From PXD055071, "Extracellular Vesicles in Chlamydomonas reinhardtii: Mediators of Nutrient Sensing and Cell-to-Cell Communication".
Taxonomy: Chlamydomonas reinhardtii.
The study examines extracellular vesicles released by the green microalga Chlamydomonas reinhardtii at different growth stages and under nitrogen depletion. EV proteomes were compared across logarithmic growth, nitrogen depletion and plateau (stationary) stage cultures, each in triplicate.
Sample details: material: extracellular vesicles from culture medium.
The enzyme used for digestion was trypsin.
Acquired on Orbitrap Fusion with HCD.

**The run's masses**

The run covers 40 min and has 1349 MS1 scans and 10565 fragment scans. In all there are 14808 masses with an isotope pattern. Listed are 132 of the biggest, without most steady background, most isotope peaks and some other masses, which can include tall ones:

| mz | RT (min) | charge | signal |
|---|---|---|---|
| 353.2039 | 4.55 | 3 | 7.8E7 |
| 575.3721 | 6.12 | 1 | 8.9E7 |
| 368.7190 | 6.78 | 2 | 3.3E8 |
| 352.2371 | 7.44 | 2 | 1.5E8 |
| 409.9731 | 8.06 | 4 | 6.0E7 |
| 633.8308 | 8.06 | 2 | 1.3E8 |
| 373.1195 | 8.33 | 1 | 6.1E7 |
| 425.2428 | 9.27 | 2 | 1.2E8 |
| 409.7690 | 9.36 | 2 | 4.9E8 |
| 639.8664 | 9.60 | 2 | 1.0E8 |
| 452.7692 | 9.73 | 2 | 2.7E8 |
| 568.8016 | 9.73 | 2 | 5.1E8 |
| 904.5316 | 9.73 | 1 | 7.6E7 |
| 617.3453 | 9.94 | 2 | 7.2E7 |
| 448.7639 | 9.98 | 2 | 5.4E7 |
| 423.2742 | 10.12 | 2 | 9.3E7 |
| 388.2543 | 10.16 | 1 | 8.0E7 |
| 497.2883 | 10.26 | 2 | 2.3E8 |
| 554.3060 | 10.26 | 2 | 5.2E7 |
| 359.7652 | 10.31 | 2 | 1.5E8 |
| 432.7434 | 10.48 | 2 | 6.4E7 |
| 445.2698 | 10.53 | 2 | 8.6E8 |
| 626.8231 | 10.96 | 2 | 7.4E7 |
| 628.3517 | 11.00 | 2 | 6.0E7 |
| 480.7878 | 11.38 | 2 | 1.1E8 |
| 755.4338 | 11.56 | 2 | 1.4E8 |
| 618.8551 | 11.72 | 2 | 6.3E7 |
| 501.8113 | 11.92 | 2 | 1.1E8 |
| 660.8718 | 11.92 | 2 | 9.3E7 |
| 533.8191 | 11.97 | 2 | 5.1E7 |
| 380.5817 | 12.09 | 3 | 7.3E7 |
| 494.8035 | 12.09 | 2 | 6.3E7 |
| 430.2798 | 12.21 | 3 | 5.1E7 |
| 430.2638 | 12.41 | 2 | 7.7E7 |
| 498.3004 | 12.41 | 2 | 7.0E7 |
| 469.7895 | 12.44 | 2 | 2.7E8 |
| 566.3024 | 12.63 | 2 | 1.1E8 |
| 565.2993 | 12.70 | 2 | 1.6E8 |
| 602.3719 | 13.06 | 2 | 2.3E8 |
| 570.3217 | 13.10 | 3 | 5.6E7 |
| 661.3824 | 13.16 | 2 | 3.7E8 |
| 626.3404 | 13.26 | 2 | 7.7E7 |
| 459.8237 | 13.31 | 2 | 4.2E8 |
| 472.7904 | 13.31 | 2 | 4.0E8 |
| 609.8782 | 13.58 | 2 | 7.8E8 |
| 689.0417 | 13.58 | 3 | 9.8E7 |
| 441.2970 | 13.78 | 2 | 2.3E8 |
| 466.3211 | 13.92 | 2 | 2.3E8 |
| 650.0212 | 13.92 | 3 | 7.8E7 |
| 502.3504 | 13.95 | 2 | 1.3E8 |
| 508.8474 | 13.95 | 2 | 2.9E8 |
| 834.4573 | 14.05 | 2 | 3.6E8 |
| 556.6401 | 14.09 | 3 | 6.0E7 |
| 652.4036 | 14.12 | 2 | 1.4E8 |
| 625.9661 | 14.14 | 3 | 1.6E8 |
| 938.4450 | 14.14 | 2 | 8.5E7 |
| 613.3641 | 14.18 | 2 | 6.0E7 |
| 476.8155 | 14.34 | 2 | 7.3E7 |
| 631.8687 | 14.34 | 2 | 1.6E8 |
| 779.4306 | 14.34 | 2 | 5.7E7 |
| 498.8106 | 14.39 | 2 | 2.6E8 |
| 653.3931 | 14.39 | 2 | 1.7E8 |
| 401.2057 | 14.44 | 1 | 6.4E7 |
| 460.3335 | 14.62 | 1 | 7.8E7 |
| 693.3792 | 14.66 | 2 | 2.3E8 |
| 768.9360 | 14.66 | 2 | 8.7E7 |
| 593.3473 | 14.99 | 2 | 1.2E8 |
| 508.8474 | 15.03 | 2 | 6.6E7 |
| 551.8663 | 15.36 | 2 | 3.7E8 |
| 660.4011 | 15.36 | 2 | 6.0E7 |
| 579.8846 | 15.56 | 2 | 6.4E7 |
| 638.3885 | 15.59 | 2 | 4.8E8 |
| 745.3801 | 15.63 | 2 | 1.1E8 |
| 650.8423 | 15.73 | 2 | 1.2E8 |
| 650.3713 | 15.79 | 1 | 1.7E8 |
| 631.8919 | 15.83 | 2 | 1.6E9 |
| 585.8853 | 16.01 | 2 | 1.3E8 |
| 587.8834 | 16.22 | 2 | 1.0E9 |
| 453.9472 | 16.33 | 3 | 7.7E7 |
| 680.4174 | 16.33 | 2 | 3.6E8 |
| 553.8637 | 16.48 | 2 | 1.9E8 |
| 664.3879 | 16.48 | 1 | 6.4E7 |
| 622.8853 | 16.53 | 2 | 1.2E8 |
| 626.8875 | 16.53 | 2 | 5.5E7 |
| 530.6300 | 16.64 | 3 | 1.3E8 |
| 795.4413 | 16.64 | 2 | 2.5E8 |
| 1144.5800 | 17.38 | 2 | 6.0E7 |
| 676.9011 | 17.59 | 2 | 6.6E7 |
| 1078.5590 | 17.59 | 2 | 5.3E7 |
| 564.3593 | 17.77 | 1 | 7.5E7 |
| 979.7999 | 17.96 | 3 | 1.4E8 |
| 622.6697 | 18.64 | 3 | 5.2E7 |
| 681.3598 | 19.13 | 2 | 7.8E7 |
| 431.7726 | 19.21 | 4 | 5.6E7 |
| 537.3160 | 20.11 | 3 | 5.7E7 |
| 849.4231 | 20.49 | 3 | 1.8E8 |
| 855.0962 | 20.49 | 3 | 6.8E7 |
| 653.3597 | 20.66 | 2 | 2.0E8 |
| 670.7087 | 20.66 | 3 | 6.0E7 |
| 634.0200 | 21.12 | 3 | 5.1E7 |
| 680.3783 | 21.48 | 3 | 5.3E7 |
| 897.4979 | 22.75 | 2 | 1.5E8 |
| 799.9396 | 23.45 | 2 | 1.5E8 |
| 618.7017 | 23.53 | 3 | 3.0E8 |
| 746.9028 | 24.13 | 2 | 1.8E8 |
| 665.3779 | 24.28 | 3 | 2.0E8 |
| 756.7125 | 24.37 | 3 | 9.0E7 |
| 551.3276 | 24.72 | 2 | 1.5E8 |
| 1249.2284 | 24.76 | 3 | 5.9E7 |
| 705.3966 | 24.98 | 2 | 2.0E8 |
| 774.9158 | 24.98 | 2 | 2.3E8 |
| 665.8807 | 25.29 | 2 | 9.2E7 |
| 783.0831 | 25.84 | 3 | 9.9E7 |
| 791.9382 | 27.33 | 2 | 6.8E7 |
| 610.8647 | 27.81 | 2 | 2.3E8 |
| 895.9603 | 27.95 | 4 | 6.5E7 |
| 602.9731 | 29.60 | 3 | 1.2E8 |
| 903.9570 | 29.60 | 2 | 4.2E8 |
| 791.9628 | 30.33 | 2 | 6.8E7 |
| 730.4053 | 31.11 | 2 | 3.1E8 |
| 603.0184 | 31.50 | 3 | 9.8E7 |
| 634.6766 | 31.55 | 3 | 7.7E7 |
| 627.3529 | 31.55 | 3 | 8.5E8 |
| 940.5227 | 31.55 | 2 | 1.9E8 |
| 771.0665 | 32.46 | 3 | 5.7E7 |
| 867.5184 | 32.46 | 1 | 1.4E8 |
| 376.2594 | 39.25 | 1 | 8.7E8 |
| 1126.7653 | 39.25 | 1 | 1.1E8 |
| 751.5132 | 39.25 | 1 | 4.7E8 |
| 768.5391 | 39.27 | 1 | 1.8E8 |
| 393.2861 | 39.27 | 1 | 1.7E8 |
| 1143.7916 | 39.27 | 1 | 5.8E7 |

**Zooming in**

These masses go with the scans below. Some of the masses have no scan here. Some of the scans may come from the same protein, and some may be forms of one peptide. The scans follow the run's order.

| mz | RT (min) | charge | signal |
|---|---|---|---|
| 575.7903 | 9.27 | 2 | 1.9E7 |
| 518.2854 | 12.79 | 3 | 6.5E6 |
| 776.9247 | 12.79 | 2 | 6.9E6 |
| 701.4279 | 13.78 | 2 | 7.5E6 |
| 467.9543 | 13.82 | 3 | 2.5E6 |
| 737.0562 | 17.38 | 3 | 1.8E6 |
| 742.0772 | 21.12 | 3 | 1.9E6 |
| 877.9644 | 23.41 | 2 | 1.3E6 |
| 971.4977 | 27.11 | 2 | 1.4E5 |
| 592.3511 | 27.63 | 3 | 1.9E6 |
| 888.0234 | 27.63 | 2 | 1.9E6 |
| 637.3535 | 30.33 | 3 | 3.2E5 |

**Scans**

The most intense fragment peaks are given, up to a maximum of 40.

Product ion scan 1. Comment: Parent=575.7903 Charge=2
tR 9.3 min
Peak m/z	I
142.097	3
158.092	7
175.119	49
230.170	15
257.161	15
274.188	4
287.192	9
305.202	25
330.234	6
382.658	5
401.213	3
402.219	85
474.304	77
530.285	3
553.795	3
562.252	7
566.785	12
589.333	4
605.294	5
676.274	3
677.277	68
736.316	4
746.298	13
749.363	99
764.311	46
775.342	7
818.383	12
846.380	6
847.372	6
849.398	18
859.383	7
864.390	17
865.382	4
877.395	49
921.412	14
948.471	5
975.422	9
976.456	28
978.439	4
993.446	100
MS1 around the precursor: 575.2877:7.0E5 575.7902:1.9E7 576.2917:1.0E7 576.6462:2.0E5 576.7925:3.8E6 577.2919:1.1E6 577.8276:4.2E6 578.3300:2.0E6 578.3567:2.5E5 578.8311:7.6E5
Leading candidate: (tmt)-GN(deam)C(cam)DSIVR (0.99)
From: Uncharacterized protein (CHLRE_18g750047v5, A0A2K3CNK7)
Fragment matches:
- y1-NH3+, 158.092
- y1+, 175.119
- intact tag, 230.170
- y2-NH3+, 257.161
- y2+, 274.188
- b1+, 287.192
- b2+, 402.219
- y4+, 474.304
- b3+, 562.252
- p-H2O++, 566.785
- y5+, 589.333
- b4+, 677.277
- a5+, 736.316
- b5-H2O+, 746.298
- y6+, 749.363
- b5+, 764.311
- y7-H2O+, 846.380
- a6+, 849.398
- b6-H2O+, 859.383
- y7+, 864.390
- b6+, 877.395
- a7+, 948.471
- b7+, 976.456

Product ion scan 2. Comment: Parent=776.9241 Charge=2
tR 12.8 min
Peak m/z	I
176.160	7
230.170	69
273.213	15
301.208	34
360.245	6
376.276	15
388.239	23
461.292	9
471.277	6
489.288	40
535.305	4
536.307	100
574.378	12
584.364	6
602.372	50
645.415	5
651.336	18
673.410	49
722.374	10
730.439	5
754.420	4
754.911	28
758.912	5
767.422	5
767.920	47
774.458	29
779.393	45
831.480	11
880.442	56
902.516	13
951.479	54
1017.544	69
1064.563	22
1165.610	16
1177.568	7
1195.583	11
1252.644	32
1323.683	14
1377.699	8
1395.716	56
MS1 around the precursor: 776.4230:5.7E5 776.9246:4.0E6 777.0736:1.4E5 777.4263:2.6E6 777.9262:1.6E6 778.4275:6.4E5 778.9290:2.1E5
Leading candidate: (tmt)-ASTLATGADC(cam)K(tmt) (0.99)
From: Uncharacterized protein (CHLRE_18g750047v5, A0A2K3CNK7)
Fragment matches:
- intact tag, 230.170
- a1+, 273.213
- b1+, 301.208
- a2+, 360.245
- y1+, 376.276
- b2+, 388.239
- a3+, 461.292
- b3-H2O+, 471.277
- b3+, 489.288
- y2+, 536.307
- a4+, 574.378
- b4-H2O+, 584.364
- b4+, 602.372
- a5+, 645.415
- y3+, 651.336
- b5+, 673.410
- y4+, 722.374
- p-H2O++, 767.920
- b6+, 774.458
- y5+, 779.393
- b7+, 831.480
- y6+, 880.442
- b8+, 902.516
- y7+, 951.479
- b9+, 1017.544
- y8+, 1064.563
- y9+, 1165.610
- b10+, 1177.568
- y10+, 1252.644

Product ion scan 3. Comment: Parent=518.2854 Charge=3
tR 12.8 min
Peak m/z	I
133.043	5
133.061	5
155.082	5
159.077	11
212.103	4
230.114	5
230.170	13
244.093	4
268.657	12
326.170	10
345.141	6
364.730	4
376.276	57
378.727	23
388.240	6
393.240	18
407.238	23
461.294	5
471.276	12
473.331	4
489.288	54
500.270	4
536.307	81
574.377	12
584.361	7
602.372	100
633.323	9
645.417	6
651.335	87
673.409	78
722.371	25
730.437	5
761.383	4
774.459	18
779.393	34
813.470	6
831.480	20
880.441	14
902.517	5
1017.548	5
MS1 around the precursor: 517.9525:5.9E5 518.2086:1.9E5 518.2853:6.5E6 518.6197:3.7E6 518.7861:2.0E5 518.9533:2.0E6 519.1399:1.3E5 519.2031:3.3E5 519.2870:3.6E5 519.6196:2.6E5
The same neutral mass as scan 2, in a different charge state and at about the same time. The peaks in common include scan 2's b8+, b9+, y1+, y2+, y3+, y4+, y5+ and y6+.
Leading candidate: (tmt)-ASTLATGADC(cam)K(tmt) (0.99)
From: Uncharacterized protein (CHLRE_18g750047v5, A0A2K3CNK7)
Fragment matches:
- Imm-C(cam), 133.043
- int TG, 159.077
- int ATG-H2O, 212.103
- int ATG, 230.114
- intact tag, 230.170
- int GAD, 244.093
- y2++, 268.657
- y3++, 326.170
- int TGAD, 345.141
- y1+, 376.276
- b2+, 388.240
- a3+, 461.294
- b3-H2O+, 471.276
- b3+, 489.288
- y2+, 536.307
- a4+, 574.377
- b4-H2O+, 584.361
- b4+, 602.372
- y3-H2O+, 633.323
- a5+, 645.417
- y3+, 651.335
- b5+, 673.409
- y4+, 722.371
- y5-H2O+, 761.383
- b6+, 774.459
- y5+, 779.393
- b7-H2O+, 813.470
- b7+, 831.480
- y6+, 880.441
- b8+, 902.517
- b9+, 1017.548

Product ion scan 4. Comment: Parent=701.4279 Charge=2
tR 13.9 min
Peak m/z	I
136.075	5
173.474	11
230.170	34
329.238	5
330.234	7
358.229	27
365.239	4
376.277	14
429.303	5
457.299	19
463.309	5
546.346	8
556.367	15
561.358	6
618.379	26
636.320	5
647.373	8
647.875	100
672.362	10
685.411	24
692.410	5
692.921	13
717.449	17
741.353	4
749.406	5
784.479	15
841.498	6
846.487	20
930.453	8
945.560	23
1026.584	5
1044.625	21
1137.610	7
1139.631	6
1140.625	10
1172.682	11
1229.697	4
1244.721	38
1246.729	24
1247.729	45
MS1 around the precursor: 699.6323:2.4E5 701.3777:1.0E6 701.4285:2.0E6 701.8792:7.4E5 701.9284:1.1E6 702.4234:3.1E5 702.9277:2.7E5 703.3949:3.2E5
Leading candidate: (tmt)-QVVEVGGQK(tmt) (0.99)
From: Uncharacterized protein (CHLRE_02g093650v5, A8I9I9)
Fragment matches:
- intact tag, 230.170
- a1+, 330.234
- b1+, 358.229
- y1+, 376.277
- a2+, 429.303
- b2+, 457.299
- b3+, 556.367
- y3+, 561.358
- y4+, 618.379
- b4+, 685.411
- p-NH3++, 692.921
- y5+, 717.449
- b5+, 784.479
- b6+, 841.498
- y6+, 846.487
- y7+, 945.560
- b8+, 1026.584
- y8+, 1044.625

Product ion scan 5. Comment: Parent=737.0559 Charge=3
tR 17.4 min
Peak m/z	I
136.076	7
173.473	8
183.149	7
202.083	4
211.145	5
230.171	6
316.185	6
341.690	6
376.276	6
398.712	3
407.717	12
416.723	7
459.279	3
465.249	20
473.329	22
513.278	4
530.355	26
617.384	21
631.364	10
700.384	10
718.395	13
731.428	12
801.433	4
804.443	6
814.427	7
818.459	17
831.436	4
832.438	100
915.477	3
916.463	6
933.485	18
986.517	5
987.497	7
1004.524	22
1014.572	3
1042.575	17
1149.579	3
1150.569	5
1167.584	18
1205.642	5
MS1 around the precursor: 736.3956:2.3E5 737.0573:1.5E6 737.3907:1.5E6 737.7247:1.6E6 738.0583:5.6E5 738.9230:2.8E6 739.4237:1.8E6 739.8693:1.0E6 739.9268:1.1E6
Leading candidate: (tmt)-GATATSNPLYADSNSGPK(tmt) (0.99)
From: Uncharacterized protein (CHLRE_18g750047v5, A0A2K3CNK7)
Fragment matches:
- Imm-Y, 136.076
- int PL-CO, 183.149
- int SN, 202.083
- int PL, 211.145
- intact tag, 230.171
- y1+, 376.276
- b3+, 459.279
- y2+, 473.329
- y3+, 530.355
- y4+, 617.384
- b5+, 631.364
- b6-H2O+, 700.384
- b6+, 718.395
- y5+, 731.428
- y6-NH3+, 801.433
- a7+, 804.443
- b7-H2O+, 814.427
- y6+, 818.459
- b7+, 832.438
- y7-H2O+, 915.477
- y7-NH3+, 916.463
- y7+, 933.485
- y8-H2O+, 986.517
- y8-NH3+, 987.497
- y8+, 1004.524
- b9+, 1042.575
- y9-H2O+, 1149.579
- y9-NH3+, 1150.569
- y9+, 1167.584
- b10+, 1205.642

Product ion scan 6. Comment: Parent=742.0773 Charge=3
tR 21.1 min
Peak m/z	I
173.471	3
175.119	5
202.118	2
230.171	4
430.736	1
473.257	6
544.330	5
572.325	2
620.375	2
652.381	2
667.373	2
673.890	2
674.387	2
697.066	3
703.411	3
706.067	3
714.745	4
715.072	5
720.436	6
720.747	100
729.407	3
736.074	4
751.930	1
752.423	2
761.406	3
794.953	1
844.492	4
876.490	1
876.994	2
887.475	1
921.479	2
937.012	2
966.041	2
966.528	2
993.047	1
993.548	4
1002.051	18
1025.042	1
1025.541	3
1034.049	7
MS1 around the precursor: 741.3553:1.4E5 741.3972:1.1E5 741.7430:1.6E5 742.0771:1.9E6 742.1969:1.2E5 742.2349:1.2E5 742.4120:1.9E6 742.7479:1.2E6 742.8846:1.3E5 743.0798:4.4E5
Leading candidate: (tmt)-AGDVM(ox)NIK(tmt)W(diox)TNTVLR (0.40); other (0.60)
From: Uncharacterized protein (CHLRE_18g750047v5, A0A2K3CNK7), if the peptide is right
Fragment matches:
- y1+, 175.119
- intact tag, 230.171
- b3+, 473.257
- a4+, 544.330
- b4+, 572.325
- b8++, 652.381
- y6+, 703.411
- p-CH4SO+++, 720.747
- p-H2O+++, 736.074
- b9++, 761.406
- y12-CH4SO++, 844.492
- y12++, 876.490
- y12++ isotope, 876.994
- y7+, 921.479

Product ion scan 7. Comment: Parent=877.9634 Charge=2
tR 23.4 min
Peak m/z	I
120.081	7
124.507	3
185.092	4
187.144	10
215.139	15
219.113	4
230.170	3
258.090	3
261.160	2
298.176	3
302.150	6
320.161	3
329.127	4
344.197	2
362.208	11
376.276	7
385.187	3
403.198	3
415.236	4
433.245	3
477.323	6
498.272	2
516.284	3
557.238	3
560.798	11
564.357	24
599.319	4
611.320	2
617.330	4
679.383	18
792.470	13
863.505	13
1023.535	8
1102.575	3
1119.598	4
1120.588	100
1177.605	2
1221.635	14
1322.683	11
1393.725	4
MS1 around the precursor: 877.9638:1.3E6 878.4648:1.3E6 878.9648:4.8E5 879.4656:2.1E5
Leading candidate: TLFATTPC(cam)ALDSTK(tmt) (0.99)
From: Uncharacterized protein (CHLRE_18g750047v5, A0A2K3CNK7)
Fragment matches:
- Imm-F, 120.081
- a2+, 187.144
- b2+, 215.139
- int FA, 219.113
- intact tag, 230.170
- int PC(cam), 258.090
- int LF, 261.160
- int FAT-H2O, 302.150
- int FAT, 320.161
- int PC(cam)A, 329.127
- b3-H2O+, 344.197
- b3+, 362.208
- y1+, 376.276
- b4-H2O+, 415.236
- b4+, 433.245
- y2+, 477.323
- b5-H2O+, 516.284
- int PC(cam)ALD, 557.238
- y8++, 560.798
- y3+, 564.357
- y9++, 611.320
- b6-H2O+, 617.330
- y4+, 679.383
- y5+, 792.470
- y6+, 863.505
- y7+, 1023.535
- y8-H2O+, 1102.575
- y8+, 1120.588
- y9+, 1221.635
- y10+, 1322.683
- y11+, 1393.725

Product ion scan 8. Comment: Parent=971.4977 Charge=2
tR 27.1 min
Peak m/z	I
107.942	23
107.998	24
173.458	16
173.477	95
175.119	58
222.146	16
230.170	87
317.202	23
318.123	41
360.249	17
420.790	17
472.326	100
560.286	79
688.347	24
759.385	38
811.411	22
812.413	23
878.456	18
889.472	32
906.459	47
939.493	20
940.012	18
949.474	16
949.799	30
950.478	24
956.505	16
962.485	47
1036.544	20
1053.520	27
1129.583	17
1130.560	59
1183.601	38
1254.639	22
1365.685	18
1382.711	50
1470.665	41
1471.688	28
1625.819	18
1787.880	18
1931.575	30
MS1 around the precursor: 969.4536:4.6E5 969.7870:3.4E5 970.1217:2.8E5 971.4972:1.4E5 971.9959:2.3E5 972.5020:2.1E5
Leading candidate: (tmt)-SAGDQAFFGSGTDAILR (0.99)
From: Uncharacterized protein (CHLRE_18g750047v5, A0A2K3CNK7)
Fragment matches:
- y1+, 175.119
- intact tag, 230.170
- b1+, 317.202
- a2+, 360.249
- y4+, 472.326
- b4+, 560.286
- b5+, 688.347
- b6+, 759.385
- a7+, 878.456
- y9+, 889.472
- b7+, 906.459
- p-H2O++, 962.485
- y10+, 1036.544
- b8+, 1053.520
- y11+, 1183.601
- y12+, 1254.639
- y13-NH3+, 1365.685
- y13+, 1382.711
- b13+, 1470.665

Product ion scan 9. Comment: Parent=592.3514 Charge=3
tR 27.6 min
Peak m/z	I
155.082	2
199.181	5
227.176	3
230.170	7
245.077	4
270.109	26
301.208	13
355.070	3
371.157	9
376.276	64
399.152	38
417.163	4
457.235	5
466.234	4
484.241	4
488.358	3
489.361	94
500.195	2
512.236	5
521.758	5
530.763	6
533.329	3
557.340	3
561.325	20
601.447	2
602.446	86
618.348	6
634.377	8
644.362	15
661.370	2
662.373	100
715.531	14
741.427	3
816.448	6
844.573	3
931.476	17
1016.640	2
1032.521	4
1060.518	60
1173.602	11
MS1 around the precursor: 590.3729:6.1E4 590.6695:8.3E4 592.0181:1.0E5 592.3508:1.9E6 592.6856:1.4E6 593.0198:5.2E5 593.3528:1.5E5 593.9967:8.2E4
Leading candidate: (tmt)-APYTPGDEILIK(tmt) (0.99)
From: Uncharacterized protein (CHLRE_18g750047v5, A0A2K3CNK7)
Fragment matches:
- int PG, 155.082
- int IL-CO, 199.181
- int IL, 227.176
- intact tag, 230.170
- int DE, 245.077
- int PGD, 270.109
- b1+, 301.208
- int TPGD, 371.157
- y1+, 376.276
- int PGDE, 399.152
- y2+, 489.361
- int PGDEI, 512.236
- a3+, 533.329
- y8++, 557.340
- b3+, 561.325
- y3+, 602.446
- a4+, 634.377
- b4-H2O+, 644.362
- b4+, 662.373
- y4+, 715.531
- b6+, 816.448
- y5+, 844.573
- b7+, 931.476
- a8+, 1032.521
- b8+, 1060.518
- b9+, 1173.602

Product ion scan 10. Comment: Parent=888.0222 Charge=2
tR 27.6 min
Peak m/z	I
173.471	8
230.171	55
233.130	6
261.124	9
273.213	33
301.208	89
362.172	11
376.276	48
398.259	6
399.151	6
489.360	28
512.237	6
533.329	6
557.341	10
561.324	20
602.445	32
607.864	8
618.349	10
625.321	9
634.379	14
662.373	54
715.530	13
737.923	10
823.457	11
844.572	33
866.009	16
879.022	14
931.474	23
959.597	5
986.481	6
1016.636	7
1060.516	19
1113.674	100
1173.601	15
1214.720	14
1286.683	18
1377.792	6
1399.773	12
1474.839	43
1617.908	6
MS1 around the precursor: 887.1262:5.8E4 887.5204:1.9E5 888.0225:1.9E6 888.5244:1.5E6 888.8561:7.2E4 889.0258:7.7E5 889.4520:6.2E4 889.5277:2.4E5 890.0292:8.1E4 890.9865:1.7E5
The same neutral mass as scan 9, at another charge and at about the same time. Recurring here: that scan's b8+, b9+, y1+, y2+, y3+, y4+, y5+ and y8++.
Leading candidate: (tmt)-APYTPGDEILIK(tmt) (0.99)
From: Uncharacterized protein (CHLRE_18g750047v5, A0A2K3CNK7)
Fragment matches:
- intact tag, 230.171
- int PY-CO, 233.130
- int PY, 261.124
- a1+, 273.213
- b1+, 301.208
- int PYT, 362.172
- y1+, 376.276
- b2+, 398.259
- int PGDE, 399.151
- y2+, 489.360
- int PGDEI, 512.237
- a3+, 533.329
- y8++, 557.341
- b3+, 561.324
- y3+, 602.445
- y9++, 607.864
- int PGDEIL, 625.321
- a4+, 634.379
- b4+, 662.373
- y4+, 715.530
- y11++, 737.923
- y5+, 844.572
- p-H2O++, 879.022
- b7+, 931.474
- y6+, 959.597
- b8+, 1060.516
- y8+, 1113.674
- b9+, 1173.601
- y9+, 1214.720
- b10+, 1286.683
- y10+, 1377.792
- b11+, 1399.773
- y11+, 1474.839

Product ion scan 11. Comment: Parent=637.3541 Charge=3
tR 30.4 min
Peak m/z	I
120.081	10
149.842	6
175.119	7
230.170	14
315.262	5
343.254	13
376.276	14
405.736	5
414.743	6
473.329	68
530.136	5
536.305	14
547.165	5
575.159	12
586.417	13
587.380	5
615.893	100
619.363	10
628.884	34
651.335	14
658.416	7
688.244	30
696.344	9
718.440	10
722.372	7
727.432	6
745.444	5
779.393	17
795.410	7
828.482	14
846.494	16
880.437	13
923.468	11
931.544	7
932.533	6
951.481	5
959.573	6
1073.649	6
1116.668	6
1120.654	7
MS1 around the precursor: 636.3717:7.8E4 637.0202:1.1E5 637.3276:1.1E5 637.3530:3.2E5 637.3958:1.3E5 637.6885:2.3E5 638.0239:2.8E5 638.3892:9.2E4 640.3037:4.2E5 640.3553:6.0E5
Relative to scan 3, the neutral mass is about 357.21 Da heavier. Shared peaks include scan 3's y1+, y2+, y3+, y4+, y5+ and y6+. Shifted by that mass: that scan's b2+ to 745.444 (b5+ here), b3+ to 846.494 (b6+ here), b4+ to 959.573 (b7+ here).
Leading candidate: (tmt)-LPFASTLATGADC(cam)K(tmt) (0.99)
From: Uncharacterized protein (CHLRE_18g750047v5, A0A2K3CNK7)
Fragment matches:
- Imm-F, 120.081
- intact tag, 230.170
- a1+, 315.262
- b1+, 343.254
- y1+, 376.276
- y2+, 536.305
- b3+, 587.380
- y3+, 651.335
- b4+, 658.416
- y4+, 722.372
- b5-H2O+, 727.432
- b5+, 745.444
- y5+, 779.393
- b6-H2O+, 828.482
- b6+, 846.494
- y6+, 880.437
- y7+, 951.481
- b7+, 959.573

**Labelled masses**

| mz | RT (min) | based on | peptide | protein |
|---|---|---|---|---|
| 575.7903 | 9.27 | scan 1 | (tmt)-GN(deam)C(cam)DSIVR | Uncharacterized protein (A0A2K3CNK7) |
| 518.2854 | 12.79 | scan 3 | (tmt)-ASTLATGADC(cam)K(tmt) | Uncharacterized protein (A0A2K3CNK7) |
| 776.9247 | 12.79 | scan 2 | (tmt)-ASTLATGADC(cam)K(tmt) | Uncharacterized protein (A0A2K3CNK7) |
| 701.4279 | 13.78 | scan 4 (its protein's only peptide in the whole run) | (tmt)-QVVEVGGQK(tmt) | Uncharacterized protein (A8I9I9) (rests on one peptide) |
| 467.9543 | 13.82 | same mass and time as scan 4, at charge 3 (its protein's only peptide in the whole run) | (tmt)-QVVEVGGQK(tmt) | Uncharacterized protein (A8I9I9) (rests on one peptide) |
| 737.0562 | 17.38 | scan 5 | (tmt)-GATATSNPLYADSNSGPK(tmt) | Uncharacterized protein (A0A2K3CNK7) |
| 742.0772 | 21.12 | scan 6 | (tmt)-AGDVM(ox)NIK(tmt)W(diox)TNTVLR (only a guess) | Uncharacterized protein (A0A2K3CNK7), if the peptide is right |
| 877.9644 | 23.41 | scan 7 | TLFATTPC(cam)ALDSTK(tmt) | Uncharacterized protein (A0A2K3CNK7) |
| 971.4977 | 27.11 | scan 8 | (tmt)-SAGDQAFFGSGTDAILR | Uncharacterized protein (A0A2K3CNK7) |
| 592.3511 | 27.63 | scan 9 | (tmt)-APYTPGDEILIK(tmt) | Uncharacterized protein (A0A2K3CNK7) |
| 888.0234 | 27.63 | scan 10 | (tmt)-APYTPGDEILIK(tmt) | Uncharacterized protein (A0A2K3CNK7) |
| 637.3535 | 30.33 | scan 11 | (tmt)-LPFASTLATGADC(cam)K(tmt) | Uncharacterized protein (A0A2K3CNK7) |

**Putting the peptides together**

- Scans 1, 2, 3, 5, 7, 8, 9, 10 and 11: 7 peptides of Uncharacterized protein (CHLRE_18g750047v5, A0A2K3CNK7). These scans cover residues 2839-2856, 3030-3037, 3072-3088, 3275-3288, 3539-3550 and 3928-3941 of its 4534 residues. Scan 6 may belong here too.